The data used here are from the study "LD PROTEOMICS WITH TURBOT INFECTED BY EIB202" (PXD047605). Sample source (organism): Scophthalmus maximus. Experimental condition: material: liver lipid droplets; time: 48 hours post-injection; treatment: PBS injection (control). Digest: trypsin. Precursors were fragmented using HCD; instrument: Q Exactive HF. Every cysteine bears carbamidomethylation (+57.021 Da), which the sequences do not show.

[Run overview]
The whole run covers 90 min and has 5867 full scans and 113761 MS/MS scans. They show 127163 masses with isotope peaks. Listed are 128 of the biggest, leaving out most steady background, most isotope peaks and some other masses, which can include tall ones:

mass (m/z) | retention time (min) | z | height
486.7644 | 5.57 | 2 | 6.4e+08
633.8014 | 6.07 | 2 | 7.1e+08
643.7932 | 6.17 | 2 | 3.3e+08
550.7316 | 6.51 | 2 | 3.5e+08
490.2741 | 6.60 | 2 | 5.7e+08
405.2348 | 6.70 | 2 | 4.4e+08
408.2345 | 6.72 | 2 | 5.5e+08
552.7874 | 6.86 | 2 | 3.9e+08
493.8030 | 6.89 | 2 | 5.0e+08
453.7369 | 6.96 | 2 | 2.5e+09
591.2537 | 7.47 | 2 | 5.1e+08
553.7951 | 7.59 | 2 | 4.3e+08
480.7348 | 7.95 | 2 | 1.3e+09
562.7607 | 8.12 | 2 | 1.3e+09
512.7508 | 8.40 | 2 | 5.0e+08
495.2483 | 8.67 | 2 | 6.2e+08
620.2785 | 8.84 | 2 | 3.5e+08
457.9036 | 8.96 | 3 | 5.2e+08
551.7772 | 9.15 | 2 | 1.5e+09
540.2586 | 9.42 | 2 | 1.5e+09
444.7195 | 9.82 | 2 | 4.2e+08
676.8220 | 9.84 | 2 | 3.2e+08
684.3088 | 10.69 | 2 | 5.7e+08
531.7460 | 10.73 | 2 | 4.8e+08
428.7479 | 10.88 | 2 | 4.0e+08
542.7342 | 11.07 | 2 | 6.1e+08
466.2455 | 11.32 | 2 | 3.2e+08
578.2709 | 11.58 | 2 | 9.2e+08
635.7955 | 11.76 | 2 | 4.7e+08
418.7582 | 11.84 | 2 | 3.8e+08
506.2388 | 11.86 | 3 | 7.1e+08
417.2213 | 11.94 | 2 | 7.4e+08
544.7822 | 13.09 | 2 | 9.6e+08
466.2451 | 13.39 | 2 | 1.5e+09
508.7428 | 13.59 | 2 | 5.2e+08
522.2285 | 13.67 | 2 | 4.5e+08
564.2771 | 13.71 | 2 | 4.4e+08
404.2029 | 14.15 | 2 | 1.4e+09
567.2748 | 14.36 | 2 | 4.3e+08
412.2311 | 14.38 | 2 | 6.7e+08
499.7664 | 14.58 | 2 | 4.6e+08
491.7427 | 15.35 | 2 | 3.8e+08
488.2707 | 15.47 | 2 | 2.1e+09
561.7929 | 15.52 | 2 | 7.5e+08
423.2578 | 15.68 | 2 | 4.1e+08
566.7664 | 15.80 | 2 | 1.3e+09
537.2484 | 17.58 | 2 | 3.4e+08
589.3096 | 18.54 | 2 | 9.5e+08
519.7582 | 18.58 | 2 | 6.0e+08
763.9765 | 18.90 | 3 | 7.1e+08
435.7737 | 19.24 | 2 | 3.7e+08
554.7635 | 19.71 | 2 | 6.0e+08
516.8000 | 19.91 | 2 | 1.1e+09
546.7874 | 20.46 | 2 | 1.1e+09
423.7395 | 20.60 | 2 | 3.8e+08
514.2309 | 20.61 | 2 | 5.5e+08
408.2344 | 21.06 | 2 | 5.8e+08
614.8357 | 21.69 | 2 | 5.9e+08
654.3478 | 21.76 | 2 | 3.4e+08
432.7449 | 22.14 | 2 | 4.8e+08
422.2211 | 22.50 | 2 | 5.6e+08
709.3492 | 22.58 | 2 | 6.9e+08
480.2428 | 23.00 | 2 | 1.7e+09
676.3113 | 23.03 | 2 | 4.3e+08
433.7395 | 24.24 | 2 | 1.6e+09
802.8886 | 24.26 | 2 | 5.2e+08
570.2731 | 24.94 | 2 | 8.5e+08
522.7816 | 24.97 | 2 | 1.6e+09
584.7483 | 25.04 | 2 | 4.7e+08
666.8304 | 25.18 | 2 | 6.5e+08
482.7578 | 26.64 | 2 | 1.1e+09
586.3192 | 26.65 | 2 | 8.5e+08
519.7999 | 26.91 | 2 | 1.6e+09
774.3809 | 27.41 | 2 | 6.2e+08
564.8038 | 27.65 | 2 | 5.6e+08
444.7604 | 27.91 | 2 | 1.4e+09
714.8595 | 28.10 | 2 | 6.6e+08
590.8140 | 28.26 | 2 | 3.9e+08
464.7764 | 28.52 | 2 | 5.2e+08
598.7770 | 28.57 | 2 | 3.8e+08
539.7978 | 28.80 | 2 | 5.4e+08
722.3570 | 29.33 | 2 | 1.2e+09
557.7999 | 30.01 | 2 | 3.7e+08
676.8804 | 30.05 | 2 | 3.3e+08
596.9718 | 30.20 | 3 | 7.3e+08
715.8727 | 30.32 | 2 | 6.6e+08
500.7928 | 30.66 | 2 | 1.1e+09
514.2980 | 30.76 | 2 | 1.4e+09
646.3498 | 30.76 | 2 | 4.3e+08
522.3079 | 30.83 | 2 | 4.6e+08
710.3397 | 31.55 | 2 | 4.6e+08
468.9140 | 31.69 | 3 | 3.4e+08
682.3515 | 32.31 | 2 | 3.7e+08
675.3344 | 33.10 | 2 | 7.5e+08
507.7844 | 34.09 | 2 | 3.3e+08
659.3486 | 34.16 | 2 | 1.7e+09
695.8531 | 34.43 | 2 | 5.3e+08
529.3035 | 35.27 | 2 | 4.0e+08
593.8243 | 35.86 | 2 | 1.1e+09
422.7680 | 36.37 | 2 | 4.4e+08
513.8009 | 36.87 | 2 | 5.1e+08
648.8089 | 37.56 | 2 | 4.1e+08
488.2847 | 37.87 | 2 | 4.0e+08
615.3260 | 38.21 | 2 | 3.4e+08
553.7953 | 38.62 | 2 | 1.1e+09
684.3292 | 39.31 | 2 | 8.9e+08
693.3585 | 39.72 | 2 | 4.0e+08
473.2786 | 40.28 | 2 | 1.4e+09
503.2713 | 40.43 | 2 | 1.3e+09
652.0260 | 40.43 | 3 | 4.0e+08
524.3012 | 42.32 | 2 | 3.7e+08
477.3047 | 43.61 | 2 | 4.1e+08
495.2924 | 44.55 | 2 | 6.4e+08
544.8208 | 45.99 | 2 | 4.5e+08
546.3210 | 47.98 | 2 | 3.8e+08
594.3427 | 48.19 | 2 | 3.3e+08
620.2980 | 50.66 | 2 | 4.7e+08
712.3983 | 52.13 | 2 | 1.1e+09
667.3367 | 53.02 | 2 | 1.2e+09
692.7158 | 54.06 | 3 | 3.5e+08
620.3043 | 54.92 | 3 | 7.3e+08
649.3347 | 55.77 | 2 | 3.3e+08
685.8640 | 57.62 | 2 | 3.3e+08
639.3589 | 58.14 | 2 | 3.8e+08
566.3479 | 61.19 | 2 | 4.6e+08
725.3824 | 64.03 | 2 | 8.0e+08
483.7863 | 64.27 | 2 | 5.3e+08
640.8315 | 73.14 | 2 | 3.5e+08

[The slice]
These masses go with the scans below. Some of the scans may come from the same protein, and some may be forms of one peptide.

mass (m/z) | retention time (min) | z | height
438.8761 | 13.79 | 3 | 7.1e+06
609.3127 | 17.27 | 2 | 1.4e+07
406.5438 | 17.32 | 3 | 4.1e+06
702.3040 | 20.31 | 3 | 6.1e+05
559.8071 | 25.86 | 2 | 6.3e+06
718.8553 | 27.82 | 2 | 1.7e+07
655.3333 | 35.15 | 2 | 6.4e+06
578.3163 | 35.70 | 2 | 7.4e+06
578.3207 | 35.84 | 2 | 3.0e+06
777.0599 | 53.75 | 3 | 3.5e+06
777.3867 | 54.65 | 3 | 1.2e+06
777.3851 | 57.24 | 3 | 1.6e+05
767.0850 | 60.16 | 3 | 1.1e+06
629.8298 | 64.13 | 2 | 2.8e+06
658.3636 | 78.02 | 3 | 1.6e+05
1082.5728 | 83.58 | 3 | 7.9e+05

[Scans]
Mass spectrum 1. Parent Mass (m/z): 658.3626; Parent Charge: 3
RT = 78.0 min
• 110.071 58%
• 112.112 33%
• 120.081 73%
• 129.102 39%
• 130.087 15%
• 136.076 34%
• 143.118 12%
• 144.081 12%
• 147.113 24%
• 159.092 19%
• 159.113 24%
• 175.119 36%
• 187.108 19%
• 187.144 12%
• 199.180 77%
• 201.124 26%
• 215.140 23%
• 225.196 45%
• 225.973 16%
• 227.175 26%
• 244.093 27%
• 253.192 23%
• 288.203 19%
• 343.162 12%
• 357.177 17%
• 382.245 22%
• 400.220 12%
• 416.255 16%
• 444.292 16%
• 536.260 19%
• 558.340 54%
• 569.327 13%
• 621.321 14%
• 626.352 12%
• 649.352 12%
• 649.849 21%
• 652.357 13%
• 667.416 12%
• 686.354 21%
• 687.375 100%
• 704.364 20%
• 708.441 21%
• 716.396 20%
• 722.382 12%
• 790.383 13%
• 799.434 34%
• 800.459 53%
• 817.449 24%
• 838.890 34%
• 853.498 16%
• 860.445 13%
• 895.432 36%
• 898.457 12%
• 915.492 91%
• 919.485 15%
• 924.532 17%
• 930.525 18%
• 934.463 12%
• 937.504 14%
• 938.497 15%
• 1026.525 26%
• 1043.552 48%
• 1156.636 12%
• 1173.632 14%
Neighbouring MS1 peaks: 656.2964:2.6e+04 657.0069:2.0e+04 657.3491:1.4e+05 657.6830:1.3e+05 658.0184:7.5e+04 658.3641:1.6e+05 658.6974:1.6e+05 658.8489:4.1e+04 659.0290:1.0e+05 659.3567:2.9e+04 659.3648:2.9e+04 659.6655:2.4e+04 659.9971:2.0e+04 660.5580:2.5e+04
Peptide call: LIGGEVFTLQDIENGVLR
How sure: 0.99
Source protein: Uncharacterized protein (F2P81_021018, A0A6A4S569)
Assignments:
120.08	imm F
175.12	y1
187.14	internal TL-CO
199.18	a2
215.14	internal TL
227.18	b2
244.09	internal QD
288.20	y2
343.16	internal GGEV
357.18	internal LQD
444.29	y4
558.34	y5
569.33	b6
652.36	precursor-H2O+++
687.38	y6
716.40	b7
799.43	b8-H2O
800.46	y7
817.45	b8
898.46	y8-NH3
915.49	y8
930.53	b9
1026.53	y9-NH3
1043.55	y9
1156.64	y10
1173.63	b11

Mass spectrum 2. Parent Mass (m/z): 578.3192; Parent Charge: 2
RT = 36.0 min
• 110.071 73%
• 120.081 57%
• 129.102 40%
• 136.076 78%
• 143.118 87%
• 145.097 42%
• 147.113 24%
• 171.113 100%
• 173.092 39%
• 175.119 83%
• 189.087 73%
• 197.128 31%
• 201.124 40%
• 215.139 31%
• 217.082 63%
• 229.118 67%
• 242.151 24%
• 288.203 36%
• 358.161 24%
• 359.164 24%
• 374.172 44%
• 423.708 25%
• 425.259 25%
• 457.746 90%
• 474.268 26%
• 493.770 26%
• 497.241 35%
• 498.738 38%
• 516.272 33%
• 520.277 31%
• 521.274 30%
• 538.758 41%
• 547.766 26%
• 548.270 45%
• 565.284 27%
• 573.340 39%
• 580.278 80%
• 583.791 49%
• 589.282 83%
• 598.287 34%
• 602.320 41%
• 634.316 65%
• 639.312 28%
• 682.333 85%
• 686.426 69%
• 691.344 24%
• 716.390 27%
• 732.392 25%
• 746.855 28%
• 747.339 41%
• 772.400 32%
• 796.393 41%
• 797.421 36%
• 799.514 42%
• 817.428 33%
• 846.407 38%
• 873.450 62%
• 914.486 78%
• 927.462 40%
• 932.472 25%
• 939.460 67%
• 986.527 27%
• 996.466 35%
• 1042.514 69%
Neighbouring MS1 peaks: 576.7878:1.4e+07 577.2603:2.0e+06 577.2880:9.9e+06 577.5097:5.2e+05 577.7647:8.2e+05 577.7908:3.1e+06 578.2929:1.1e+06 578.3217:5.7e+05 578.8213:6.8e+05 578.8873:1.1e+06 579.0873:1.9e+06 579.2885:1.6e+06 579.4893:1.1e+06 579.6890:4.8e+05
Peptide call: LGAPTNLWQR
How sure: 0.98
Source protein: Uncharacterized protein (F2P81_021018, A0A6A4S569)
Assignments:
143.12	a2
171.11	b2
175.12	y1
242.15	b3
457.75	y7++
716.39	y5
817.43	y6
914.49	y7
Probable co-eluting peptide: AAVHCAHVFTTVSEITAVEASHM[+15.9949]LHR (5+), giving b7 747.34, y6 796.39, b8 846.41, y8 996.47

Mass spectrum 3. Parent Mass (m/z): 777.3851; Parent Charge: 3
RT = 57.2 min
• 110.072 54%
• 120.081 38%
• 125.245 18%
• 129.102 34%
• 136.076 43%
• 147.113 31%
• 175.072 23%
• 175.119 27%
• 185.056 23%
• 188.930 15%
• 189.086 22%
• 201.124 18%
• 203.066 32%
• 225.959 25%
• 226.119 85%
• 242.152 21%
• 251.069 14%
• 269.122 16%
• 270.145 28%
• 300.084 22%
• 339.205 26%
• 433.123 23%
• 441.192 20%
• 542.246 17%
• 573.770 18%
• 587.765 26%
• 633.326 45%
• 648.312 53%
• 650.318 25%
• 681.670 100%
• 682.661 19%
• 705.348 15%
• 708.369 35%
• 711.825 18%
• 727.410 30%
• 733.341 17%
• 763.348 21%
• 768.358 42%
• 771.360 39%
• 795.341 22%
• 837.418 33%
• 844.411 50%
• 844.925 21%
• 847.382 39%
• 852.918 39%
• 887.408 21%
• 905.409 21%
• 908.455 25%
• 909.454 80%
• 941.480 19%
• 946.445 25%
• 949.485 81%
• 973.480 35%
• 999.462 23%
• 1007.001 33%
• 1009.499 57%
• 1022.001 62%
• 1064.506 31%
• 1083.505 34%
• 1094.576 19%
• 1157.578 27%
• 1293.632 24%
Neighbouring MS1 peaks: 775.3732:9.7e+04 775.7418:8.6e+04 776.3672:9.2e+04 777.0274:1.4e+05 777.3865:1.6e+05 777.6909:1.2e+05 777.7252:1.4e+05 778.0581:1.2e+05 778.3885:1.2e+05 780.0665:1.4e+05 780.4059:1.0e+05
Peptide call: STVPQIFFNNVHVGGN[+0.9840]DDLQK
How sure: 0.80
Not ruled out: STVPQIFFNNVHVGGNDDLQ[+0.9840]K (0.15)
Too few site-determining ions to place the modification firmly.
Source protein: Uncharacterized protein (F2P81_021018, A0A6A4S569)
Assignments, taking the likeliest candidate:
110.07	imm H
120.08	imm F
129.10	y1-H2O
147.11	y1
189.09	b2
270.15	b3-H2O
339.21	internal PQI
542.25	y10++
681.67	y18+++
733.34	y6
847.38	y8
852.92	y15++
909.45	y16++
946.45	y9
973.48	y17++
1022.00	y18++
1083.51	y10

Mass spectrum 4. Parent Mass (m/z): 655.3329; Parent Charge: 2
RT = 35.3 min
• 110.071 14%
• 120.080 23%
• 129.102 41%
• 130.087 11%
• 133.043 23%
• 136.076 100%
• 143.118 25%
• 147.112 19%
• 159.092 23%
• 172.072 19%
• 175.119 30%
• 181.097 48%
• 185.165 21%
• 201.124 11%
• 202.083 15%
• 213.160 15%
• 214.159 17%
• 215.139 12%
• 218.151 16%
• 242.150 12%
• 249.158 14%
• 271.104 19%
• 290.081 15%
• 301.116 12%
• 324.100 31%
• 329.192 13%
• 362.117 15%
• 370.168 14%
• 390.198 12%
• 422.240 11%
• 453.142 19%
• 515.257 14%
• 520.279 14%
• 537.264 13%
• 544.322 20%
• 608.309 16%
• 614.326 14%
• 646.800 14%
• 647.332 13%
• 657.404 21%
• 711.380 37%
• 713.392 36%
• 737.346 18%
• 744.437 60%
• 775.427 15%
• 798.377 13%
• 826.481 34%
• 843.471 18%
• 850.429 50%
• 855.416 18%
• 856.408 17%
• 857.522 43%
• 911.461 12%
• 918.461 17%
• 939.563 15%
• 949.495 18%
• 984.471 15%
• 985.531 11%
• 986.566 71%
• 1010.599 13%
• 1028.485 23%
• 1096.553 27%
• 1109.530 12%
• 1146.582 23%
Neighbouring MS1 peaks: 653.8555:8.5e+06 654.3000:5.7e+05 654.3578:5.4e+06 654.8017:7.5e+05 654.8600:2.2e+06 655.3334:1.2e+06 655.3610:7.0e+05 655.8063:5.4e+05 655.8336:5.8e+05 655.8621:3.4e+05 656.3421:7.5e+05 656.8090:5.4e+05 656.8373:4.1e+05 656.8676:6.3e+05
Peptide call: YCELSIQLQR
How sure: 0.99
Source protein: Uncharacterized protein (F2P81_021018, A0A6A4S569)
Assignments:
133.04	imm C(cam)
136.08	imm Y
175.12	y1
324.10	b2
453.14	b3
544.32	y4
657.40	y5
744.44	y6
857.52	y7
986.57	y8
1146.58	y9

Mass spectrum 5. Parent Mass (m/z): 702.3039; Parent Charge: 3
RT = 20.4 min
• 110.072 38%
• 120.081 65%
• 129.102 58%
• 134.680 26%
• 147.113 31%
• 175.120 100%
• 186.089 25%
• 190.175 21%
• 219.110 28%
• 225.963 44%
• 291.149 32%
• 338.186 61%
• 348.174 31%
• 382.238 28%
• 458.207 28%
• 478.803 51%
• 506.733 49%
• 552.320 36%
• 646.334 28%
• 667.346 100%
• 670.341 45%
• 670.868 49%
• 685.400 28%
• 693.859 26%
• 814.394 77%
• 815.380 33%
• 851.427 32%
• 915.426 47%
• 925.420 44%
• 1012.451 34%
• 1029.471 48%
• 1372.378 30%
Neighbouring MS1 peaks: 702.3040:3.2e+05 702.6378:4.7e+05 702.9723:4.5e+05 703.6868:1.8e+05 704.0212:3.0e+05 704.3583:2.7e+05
Peptide call: GSGQQGGGFGGGENTM[+15.9949]DTLYR
How sure: 0.90
Source protein: Uncharacterized protein (F2P81_021018, A0A6A4S569)
Assignments:
120.08	imm F
175.12	y1
186.09	internal GQ
338.19	y2
458.21	b5
506.73	y8-NH3++
552.32	y4
667.35	y5
814.39	y6
851.43	y7-CH4SO
915.43	y7
1012.45	y8-NH3
1029.47	y8

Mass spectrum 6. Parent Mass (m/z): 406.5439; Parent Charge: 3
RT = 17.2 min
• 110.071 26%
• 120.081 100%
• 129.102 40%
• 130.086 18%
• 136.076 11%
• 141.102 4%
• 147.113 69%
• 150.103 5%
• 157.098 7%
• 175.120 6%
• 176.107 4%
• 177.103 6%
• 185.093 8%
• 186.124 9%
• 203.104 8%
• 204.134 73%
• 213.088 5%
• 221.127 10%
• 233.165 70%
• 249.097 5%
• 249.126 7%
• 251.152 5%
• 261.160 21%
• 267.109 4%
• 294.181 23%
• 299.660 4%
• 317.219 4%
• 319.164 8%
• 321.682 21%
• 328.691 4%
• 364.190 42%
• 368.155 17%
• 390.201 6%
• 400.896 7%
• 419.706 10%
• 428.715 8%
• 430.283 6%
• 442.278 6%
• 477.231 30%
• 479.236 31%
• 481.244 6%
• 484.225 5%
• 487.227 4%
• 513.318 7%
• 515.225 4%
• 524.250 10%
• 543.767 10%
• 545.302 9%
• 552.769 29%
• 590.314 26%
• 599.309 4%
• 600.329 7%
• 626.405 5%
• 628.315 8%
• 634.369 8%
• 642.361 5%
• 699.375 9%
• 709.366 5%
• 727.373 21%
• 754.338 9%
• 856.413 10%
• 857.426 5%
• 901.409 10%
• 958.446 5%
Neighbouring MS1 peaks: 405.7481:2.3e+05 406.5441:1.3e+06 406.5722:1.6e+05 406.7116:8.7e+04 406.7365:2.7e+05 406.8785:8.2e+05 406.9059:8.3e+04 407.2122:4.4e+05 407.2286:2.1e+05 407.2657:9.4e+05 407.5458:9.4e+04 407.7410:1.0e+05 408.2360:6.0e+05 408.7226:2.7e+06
Peptide call: LFTEHLSADGK
How sure: 0.99
Source protein: Uncharacterized protein (F2P81_021018, A0A6A4S569)
Assignments:
110.07	imm H
120.08	imm F
129.10	y1-H2O
130.09	y1-NH3
147.11	y1
186.12	y2-H2O
204.13	y2
221.13	internal FT-CO
233.17	a2
249.10	internal EH-H2O
249.13	internal FT
251.15	internal HL
261.16	b2
267.11	internal EH
319.16	y3
364.19	y7++
368.16	internal TEH
390.20	y4
419.71	y8-H2O++
428.72	y8++
477.23	y5
479.24	y9++
481.24	internal TEHL
515.23	internal FTEH
543.77	y10-H2O++
552.77	y10++
590.31	y6
628.32	b5
709.37	y7-H2O
727.37	y7
856.41	y8

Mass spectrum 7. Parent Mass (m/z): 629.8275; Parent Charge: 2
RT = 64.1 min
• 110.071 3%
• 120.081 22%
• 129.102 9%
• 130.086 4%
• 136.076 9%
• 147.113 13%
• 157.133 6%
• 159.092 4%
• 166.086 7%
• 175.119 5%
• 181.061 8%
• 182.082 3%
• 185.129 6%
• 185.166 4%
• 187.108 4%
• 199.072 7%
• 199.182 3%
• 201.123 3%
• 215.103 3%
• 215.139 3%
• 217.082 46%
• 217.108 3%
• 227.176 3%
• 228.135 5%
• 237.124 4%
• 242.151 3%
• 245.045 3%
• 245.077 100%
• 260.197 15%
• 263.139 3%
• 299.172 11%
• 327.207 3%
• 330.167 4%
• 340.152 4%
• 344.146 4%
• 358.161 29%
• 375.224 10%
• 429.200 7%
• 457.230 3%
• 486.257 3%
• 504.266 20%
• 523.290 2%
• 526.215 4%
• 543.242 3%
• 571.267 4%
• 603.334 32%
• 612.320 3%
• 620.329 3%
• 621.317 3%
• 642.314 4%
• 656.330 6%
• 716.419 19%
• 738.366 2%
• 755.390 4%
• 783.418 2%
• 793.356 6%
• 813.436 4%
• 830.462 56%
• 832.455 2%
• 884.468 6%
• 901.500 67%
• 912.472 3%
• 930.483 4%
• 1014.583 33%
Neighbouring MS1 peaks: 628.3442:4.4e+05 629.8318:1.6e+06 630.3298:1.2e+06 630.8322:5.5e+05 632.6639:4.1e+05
Peptide call: DELANLVEDLK
How sure: 0.99
Source protein: Uncharacterized protein (F2P81_021018, A0A6A4S569)
Assignments:
129.10	y1-H2O
130.09	y1-NH3
147.11	y1
157.13	internal LA-CO
185.13	internal LA
217.08	a2
228.14	internal NL
245.08	b2
260.20	y2
299.17	internal LAN
330.17	a3
340.15	b3-H2O
344.15	internal VED
358.16	b3
375.22	y3
429.20	b4
457.23	internal LVED
486.26	y4-H2O
504.27	y4
526.22	b5-NH3
543.24	b5
603.33	y5
621.32	precursor-NH3++
656.33	b6
716.42	y6
738.37	b7-NH3
755.39	b7
813.44	y7-NH3
830.46	y7
884.47	y8-NH3
901.50	y8
1014.58	y9

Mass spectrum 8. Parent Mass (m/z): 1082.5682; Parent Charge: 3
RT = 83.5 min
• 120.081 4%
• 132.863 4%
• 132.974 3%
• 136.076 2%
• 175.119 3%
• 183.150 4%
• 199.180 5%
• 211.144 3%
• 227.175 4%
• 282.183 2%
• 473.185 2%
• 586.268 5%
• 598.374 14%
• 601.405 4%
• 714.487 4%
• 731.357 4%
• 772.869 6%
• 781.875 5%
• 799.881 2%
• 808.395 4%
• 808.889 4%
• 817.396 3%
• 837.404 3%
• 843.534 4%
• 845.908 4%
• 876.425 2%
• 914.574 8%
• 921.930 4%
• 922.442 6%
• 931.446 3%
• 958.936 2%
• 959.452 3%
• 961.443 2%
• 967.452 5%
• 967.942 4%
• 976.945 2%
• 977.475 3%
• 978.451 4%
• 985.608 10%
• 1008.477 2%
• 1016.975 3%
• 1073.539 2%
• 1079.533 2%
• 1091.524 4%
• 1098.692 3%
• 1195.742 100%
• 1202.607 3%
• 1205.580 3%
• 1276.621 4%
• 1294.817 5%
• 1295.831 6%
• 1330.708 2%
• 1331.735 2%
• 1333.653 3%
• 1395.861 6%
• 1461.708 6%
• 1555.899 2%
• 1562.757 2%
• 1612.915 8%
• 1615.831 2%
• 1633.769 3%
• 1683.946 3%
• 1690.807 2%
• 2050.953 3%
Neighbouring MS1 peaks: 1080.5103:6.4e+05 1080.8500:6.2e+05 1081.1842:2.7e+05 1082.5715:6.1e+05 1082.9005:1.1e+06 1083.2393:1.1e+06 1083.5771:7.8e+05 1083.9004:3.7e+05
Peptide call: LLEDDPHSALNAGQTAGCTVPLAAELSLLLR
How sure: 0.99
Source protein: Uncharacterized protein (F2P81_021018, A0A6A4S569)
Assignments:
175.12	y1
183.15	internal PL-CO
199.18	a2
211.14	internal PL
227.18	b2
282.18	internal PLA
586.27	b5
598.37	y11++
601.41	y5
714.49	y6
731.36	b14++
772.87	b15-H2O++
781.88	b15++
808.40	b16-H2O++
808.89	b16-NH3++
817.40	b16++
837.40	b17-NH3++
843.53	y7
845.91	b17++
914.57	y8
967.45	b19-H2O++
967.94	b19-NH3++
978.45	b9
985.61	y9
1016.98	b20-H2O++
1073.54	b10-H2O
1091.52	b10
1098.69	y10
1195.74	y11
1205.58	b11
1276.62	b12
1294.82	y12
1295.83	y12 iso1
1330.71	y26++
1333.65	b13
1395.86	y13
1461.71	b14
1555.90	y14
1562.76	b15
1612.92	y15
1633.77	b16
1683.95	y16
1690.81	b17
2050.95	b20

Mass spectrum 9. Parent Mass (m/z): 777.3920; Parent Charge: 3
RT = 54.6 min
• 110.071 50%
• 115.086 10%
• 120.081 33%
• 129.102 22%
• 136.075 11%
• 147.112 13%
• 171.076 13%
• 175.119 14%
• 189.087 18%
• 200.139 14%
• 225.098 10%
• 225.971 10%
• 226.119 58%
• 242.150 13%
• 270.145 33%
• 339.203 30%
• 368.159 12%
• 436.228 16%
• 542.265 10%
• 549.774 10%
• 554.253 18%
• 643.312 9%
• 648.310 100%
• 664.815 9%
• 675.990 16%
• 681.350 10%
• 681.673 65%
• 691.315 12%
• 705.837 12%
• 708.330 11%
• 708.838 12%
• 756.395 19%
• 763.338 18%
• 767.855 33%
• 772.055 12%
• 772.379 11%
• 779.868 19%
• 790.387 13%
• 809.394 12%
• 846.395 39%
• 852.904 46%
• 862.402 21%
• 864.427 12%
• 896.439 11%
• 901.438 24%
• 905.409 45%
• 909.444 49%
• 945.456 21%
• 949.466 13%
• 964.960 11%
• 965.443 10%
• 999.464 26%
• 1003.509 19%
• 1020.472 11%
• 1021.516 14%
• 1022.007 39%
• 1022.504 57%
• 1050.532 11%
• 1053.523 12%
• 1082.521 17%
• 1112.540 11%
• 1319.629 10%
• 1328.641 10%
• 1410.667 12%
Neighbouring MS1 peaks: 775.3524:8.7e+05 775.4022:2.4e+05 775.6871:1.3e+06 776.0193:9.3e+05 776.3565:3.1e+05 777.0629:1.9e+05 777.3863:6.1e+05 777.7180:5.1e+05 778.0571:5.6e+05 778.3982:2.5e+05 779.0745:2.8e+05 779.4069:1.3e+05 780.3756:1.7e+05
Peptide call: STVPQIFFN[+0.9840]NVHVGGNDDLQK
How sure: 0.50
Not ruled out: STVPQIFFNN[+0.9840]VHVGGNDDLQK (0.35)
Too few site-determining ions to place the modification firmly.
Source protein: Uncharacterized protein (F2P81_021018, A0A6A4S569)
Assignments, taking the likeliest candidate:
110.07	imm H
120.08	imm F
129.10	y1-H2O
147.11	y1
171.08	b2-H2O
189.09	b2
270.15	b3-H2O
339.20	internal PQI
648.31	y12++
681.67	y18+++
705.84	y13++
756.40	b7-NH3
846.40	y8
852.90	y15++
909.44	y16++
945.46	y9
964.96	y17-NH3++
1022.01	y18++
1022.50	y18++ iso1
1082.52	y10
1410.67	y13

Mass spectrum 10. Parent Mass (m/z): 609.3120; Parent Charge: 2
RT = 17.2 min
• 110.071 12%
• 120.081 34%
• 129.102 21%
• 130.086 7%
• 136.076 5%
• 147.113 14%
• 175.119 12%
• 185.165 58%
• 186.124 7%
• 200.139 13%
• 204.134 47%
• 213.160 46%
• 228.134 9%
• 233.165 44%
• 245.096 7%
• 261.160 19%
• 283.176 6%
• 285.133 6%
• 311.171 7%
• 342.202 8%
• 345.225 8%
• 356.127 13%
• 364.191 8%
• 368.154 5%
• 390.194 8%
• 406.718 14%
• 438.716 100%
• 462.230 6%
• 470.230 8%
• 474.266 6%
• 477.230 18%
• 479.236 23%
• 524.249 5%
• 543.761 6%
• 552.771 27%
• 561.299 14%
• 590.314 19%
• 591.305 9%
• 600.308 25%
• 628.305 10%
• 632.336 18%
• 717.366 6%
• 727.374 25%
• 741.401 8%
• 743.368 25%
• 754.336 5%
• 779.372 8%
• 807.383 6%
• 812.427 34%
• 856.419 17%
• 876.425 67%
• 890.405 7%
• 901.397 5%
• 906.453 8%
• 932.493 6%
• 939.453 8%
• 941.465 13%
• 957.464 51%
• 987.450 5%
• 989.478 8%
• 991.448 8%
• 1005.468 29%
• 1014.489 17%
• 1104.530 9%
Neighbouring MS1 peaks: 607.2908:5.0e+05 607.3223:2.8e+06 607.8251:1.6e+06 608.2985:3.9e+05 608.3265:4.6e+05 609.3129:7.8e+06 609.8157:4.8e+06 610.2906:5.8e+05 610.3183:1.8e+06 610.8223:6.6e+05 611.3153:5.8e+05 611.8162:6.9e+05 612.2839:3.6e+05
The same neutral mass as scan 6, at another charge and at about the same time. The peaks in common include scan 6's y4, y5, y6, y7, y7++, y8, y9++ and y10++.
Peptide call: LFTEHLSADGK
How sure: 0.99
Source protein: Uncharacterized protein (F2P81_021018, A0A6A4S569)
Assignments:
110.07	imm H
120.08	imm F
129.10	y1-H2O
130.09	y1-NH3
147.11	y1
186.12	y2-H2O
204.13	y2
233.17	a2
261.16	b2
364.19	y7++
368.15	internal TEH
390.19	y4
470.23	y9-H2O++
477.23	y5
479.24	y9++
543.76	y10-H2O++
552.77	y10++
590.31	y6
600.31	precursor-H2O++
628.31	b5
727.37	y7
856.42	y8
939.45	y9-H2O
957.46	y9
1014.49	b9
1104.53	y10

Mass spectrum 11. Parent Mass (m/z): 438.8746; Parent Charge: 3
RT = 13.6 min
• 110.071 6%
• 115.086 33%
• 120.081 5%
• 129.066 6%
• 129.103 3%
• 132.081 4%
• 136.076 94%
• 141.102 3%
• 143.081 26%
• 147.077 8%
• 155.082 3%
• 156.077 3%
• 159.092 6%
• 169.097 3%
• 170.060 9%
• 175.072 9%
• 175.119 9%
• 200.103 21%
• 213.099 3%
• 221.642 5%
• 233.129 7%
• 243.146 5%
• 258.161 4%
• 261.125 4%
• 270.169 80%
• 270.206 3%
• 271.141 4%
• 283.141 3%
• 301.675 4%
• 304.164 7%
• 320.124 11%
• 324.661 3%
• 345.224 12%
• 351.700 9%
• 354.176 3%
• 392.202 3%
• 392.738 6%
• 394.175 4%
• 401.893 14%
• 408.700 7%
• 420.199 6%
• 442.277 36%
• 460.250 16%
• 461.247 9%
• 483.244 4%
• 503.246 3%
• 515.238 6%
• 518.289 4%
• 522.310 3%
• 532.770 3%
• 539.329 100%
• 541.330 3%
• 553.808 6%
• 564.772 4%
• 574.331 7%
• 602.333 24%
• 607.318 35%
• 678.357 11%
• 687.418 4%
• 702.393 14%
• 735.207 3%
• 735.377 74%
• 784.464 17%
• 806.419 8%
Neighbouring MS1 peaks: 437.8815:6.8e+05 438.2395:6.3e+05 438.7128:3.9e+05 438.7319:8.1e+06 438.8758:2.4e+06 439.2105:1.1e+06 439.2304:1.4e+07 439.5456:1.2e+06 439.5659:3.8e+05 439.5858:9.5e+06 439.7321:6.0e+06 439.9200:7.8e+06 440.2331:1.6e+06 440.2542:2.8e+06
Peptide call: WVLEHM[+15.9949]GDSPK
How sure: 0.40
Not ruled out: other (0.60)
Source protein: Uncharacterized protein (F2P81_021018, A0A6A4S569), if the peptide is right
Assignments:
110.07	imm H
129.10	y1-H2O
159.09	imm W
258.16	a2
394.18	y7++
503.25	y5
515.24	y9++
532.77	y10-CH4SO++
564.77	y10++
Probable co-eluting peptide: AAGAFDAVR (2+), giving b2 143.08, y1 175.12, b3 200.10, b4 271.14, y3 345.22, y4 460.25, y5 607.32, y6 678.36, y7 735.38, y8 806.42

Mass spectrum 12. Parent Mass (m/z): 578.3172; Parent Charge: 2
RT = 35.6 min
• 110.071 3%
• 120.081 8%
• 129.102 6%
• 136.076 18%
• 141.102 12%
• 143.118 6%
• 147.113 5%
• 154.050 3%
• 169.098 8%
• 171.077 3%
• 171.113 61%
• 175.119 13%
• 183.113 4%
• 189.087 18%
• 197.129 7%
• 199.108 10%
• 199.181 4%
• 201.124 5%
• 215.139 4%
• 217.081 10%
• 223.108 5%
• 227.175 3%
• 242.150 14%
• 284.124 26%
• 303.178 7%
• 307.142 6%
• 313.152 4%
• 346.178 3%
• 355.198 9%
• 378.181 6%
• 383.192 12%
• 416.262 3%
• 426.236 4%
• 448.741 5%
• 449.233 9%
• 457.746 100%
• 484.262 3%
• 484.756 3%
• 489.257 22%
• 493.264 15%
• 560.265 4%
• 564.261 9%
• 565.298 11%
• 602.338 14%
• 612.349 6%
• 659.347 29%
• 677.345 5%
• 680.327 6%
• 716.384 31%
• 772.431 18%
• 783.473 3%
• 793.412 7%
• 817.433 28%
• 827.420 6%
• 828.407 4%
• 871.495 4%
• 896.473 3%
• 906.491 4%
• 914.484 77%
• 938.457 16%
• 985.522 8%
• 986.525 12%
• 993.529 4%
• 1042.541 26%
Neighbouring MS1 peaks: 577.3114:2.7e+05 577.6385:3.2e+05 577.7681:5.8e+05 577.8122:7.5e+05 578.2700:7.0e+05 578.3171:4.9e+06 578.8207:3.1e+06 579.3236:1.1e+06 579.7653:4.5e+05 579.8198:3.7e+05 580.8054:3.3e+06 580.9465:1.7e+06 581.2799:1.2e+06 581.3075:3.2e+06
Same precursor as scan 2 and at about the same time. Shared peaks include scan 2's b2, b3, y1, y5, y6, y7 and y7++.
Peptide call: LGAPTNLWQR
How sure: 0.99
Source protein: Uncharacterized protein (F2P81_021018, A0A6A4S569)
Assignments:
141.10	internal AP-CO
143.12	a2
169.10	internal AP
171.11	b2
175.12	y1
199.11	internal PT
242.15	b3
303.18	y2
313.15	internal PTN
426.24	internal PTNL
448.74	y7-H2O++
449.23	y7-NH3++
457.75	y7++
484.26	y8-H2O++
484.76	y8-NH3++
489.26	y3
493.26	y8++
602.34	y4
716.38	y5
817.43	y6
896.47	y7-H2O
914.48	y7
985.52	y8
1042.54	y9
Probable co-eluting peptide: SEGGFIWACK (2+), giving y1 147.11, b2 217.08, y2 307.14, y3 378.18, y4 564.26, y5 677.35, y8 938.46

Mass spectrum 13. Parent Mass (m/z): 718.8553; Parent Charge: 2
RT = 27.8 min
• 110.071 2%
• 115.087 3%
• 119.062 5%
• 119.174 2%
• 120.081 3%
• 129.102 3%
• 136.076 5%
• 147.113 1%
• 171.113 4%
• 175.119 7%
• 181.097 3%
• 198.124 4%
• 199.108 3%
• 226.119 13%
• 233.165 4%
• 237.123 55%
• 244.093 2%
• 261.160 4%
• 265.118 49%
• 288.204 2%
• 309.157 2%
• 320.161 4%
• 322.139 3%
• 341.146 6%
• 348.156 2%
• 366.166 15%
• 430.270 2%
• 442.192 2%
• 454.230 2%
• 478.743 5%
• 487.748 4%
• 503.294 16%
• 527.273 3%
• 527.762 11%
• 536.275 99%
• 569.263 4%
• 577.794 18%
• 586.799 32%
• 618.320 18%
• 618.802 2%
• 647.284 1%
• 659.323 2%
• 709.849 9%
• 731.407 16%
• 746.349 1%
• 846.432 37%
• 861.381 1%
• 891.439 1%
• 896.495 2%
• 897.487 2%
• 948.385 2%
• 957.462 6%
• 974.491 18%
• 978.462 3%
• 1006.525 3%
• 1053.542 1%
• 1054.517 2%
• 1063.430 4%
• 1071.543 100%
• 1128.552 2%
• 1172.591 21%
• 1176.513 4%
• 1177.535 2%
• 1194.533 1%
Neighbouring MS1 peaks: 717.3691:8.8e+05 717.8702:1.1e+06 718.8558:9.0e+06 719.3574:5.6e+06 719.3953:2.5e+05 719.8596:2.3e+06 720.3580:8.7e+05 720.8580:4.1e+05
Peptide call: TYTPQDIDSQLR
How sure: 0.99
Source protein: Uncharacterized protein (F2P81_021018, A0A6A4S569)
Assignments:
136.08	imm Y
171.11	internal TP-CO
175.12	y1
181.10	internal TP-H2O
198.12	internal PQ-CO
199.11	internal TP
226.12	internal PQ
237.12	a2
244.09	internal QD
265.12	b2
288.20	y2
341.15	internal PQD
348.16	b3-H2O
366.17	b3
442.19	internal TPQD
454.23	internal PQDI
478.74	y8-H2O++
487.75	y8++
503.29	y4
527.27	y9-H2O++
527.76	y9-NH3++
536.28	y9++
577.79	y10-H2O++
586.80	y10++
618.32	y5
659.32	y11-H2O++
709.85	precursor-H2O++
731.41	y6
846.43	y7
957.46	y8-NH3
974.49	y8
1053.54	y9-H2O
1054.52	y9-NH3
1071.54	y9
1172.59	y10

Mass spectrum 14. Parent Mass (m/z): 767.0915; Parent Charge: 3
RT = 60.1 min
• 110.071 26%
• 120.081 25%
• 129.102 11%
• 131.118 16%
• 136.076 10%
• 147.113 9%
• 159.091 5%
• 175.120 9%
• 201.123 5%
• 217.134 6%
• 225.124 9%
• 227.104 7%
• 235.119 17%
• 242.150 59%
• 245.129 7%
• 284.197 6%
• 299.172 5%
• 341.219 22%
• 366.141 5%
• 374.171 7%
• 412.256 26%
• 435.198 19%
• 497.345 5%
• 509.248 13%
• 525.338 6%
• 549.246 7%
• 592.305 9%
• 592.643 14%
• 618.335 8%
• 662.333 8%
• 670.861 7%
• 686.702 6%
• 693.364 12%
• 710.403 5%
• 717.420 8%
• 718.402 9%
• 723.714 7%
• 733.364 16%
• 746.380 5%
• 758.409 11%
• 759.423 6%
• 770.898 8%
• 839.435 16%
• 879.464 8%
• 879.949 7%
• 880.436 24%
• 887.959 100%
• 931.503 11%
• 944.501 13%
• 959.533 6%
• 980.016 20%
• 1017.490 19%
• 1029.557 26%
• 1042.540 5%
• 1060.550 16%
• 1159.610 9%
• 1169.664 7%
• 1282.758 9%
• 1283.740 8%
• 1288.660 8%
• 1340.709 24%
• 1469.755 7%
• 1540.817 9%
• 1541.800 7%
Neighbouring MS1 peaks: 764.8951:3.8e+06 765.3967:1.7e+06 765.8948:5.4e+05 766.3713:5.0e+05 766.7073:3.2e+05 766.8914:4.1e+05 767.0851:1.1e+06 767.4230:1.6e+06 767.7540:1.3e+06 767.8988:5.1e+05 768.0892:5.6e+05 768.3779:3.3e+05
Peptide call: LQVALPHAEPLIHFALNCGAK
How sure: 0.90
Source protein: Uncharacterized protein (F2P81_021018, A0A6A4S569)
Assignments:
110.07	imm H
120.08	imm F
129.10	y1-H2O
147.11	y1
201.12	y2-NH3
225.12	b2-NH3
227.10	internal EP
235.12	internal PH
242.15	b2
284.20	internal VAL
299.17	internal QVA
341.22	b3
412.26	b4
435.20	y4
497.35	a5
509.25	y9++
525.34	b5
549.25	y5
662.33	y6
670.86	y12++
686.70	y19+++
710.40	b13++
733.36	y7
770.90	y14++
839.44	y15++
880.44	y8
887.96	y16++
944.50	y17++
959.53	b9
980.02	y18++
1017.49	y9
1029.56	y19++
1169.66	b11
1282.76	b12
1340.71	y12
1469.76	y13
1540.82	y14
Probable co-eluting peptide: FPEVEDVVMVNVR (2+), giving y1 175.12, b2 245.13, b3 374.17, y5 618.34, y8 931.50, y9 1060.55, y10 1159.61, y11 1288.66

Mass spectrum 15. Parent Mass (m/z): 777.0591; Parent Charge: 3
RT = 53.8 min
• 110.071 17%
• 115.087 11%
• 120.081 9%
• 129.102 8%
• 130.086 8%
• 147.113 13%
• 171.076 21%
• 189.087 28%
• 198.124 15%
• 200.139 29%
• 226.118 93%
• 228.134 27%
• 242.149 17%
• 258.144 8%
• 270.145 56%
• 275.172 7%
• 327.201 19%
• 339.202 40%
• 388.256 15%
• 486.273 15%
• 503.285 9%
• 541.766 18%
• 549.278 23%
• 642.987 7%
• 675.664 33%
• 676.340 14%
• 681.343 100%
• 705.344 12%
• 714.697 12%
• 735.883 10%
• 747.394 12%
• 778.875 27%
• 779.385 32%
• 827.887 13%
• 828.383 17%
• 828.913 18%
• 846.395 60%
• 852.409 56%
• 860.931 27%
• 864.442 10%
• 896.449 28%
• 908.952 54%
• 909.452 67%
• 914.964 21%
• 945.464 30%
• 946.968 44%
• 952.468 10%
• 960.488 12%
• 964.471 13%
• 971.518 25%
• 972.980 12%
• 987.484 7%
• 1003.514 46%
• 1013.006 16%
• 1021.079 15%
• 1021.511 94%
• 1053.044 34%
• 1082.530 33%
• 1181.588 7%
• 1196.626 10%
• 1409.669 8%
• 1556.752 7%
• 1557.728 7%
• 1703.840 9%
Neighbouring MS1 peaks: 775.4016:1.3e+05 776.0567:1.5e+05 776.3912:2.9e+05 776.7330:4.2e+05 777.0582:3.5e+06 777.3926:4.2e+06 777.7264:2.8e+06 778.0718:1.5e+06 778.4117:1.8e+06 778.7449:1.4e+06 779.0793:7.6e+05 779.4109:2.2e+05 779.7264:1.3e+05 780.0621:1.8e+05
Peptide call: STVPQIFFNNVHVGGNDDLQK
How sure: 0.99
Source protein: Uncharacterized protein (F2P81_021018, A0A6A4S569)
Assignments:
110.07	imm H
120.08	imm F
129.10	y1-H2O
130.09	y1-NH3
147.11	y1
171.08	b2-H2O
189.09	b2
198.12	internal PQ-CO
226.12	internal PQ
242.15	internal QI
258.14	y2-NH3
270.15	b3-H2O
275.17	y2
339.20	internal PQI
388.26	y3
486.27	internal PQIF
503.29	y4
541.77	y10++
681.34	y18+++
705.34	y13++
778.88	y14++
828.38	y8-H2O
846.40	y8
852.41	y15++
908.95	y16++
909.45	y16++ iso1
945.46	y9
964.47	y17-NH3++
972.98	y17++
1013.01	y18-NH3++
1021.51	y18++
1082.53	y10
1181.59	y11
1409.67	y13
1556.75	y14

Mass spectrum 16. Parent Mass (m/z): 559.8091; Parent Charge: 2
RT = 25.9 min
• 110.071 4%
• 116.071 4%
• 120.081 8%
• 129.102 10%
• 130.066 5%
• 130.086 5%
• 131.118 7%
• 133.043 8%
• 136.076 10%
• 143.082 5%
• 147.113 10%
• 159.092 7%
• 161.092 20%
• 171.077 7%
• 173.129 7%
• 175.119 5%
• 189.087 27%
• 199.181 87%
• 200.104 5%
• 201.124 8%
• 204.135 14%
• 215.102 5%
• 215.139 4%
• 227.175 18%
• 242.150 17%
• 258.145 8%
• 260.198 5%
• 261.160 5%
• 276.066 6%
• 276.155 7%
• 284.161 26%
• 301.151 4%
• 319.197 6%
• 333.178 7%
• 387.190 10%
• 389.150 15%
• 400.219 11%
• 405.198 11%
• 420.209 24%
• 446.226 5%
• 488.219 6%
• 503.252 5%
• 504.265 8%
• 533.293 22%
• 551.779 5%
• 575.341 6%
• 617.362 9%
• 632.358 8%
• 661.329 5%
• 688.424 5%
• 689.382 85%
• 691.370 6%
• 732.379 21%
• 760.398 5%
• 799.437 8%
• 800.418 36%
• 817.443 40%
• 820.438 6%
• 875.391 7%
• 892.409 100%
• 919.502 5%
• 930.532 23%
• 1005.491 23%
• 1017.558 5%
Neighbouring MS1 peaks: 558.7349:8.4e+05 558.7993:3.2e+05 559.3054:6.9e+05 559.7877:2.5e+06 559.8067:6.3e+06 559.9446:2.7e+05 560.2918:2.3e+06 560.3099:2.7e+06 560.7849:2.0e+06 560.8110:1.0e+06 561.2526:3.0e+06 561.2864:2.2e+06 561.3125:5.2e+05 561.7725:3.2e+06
Peptide call: TSLQGVLSEGK
How sure: 0.99
Source protein: Uncharacterized protein (F2P81_021018, A0A6A4S569)
Assignments:
129.10	y1-H2O
130.09	y1-NH3
147.11	y1
161.09	a2
171.08	b2-H2O
173.13	internal SL-CO
189.09	b2
201.12	internal SL
204.14	y2
242.15	internal LQ
258.15	y5-H2O++
284.16	b3-H2O
333.18	y3
387.19	internal LSEG
400.22	y8-H2O++
420.21	y4
533.29	y5
632.36	y6
689.38	y7
799.44	y8-H2O
800.42	y8-NH3
817.44	y8
930.53	y9
1017.56	y10

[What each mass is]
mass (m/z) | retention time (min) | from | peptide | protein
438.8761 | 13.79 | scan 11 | WVLEHM[+15.9949]GDSPK (only a guess) | Uncharacterized protein (A0A6A4S569), if the peptide is right
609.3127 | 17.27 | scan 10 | LFTEHLSADGK | Uncharacterized protein (A0A6A4S569)
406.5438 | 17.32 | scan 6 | LFTEHLSADGK | Uncharacterized protein (A0A6A4S569)
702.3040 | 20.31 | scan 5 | GSGQQGGGFGGGENTM[+15.9949]DTLYR | Uncharacterized protein (A0A6A4S569)
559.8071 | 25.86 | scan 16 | TSLQGVLSEGK | Uncharacterized protein (A0A6A4S569)
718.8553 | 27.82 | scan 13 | TYTPQDIDSQLR | Uncharacterized protein (A0A6A4S569)
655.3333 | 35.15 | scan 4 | YCELSIQLQR | Uncharacterized protein (A0A6A4S569)
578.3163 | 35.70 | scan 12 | LGAPTNLWQR | Uncharacterized protein (A0A6A4S569)
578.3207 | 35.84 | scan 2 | LGAPTNLWQR | Uncharacterized protein (A0A6A4S569)
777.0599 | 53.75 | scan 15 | STVPQIFFNNVHVGGNDDLQK | Uncharacterized protein (A0A6A4S569)
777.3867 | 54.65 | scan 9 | STVPQIFFN[+0.9840]NVHVGGNDDLQK (site uncertain) | Uncharacterized protein (A0A6A4S569)
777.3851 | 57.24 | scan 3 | STVPQIFFNNVHVGGN[+0.9840]DDLQK (site uncertain) | Uncharacterized protein (A0A6A4S569)
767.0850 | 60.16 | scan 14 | LQVALPHAEPLIHFALNCGAK | Uncharacterized protein (A0A6A4S569)
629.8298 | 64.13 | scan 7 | DELANLVEDLK | Uncharacterized protein (A0A6A4S569)
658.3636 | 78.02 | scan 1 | LIGGEVFTLQDIENGVLR | Uncharacterized protein (A0A6A4S569)
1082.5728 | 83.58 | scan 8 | LLEDDPHSALNAGQTAGCTVPLAAELSLLLR | Uncharacterized protein (A0A6A4S569)

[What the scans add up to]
- Scans 1, 2, 3, 4, 5, 6, 7, 8, 9, 10, 12, 13, 14, 15 and 16: 11 peptides of Uncharacterized protein (F2P81_021018, A0A6A4S569). These scans cover residues 73-93, 140-150, 208-259, 265-275, 291-300, 330-339, 349-366, 386-406, 413-424 and 481-491 of its 507 residues. Scan 11 may belong here too.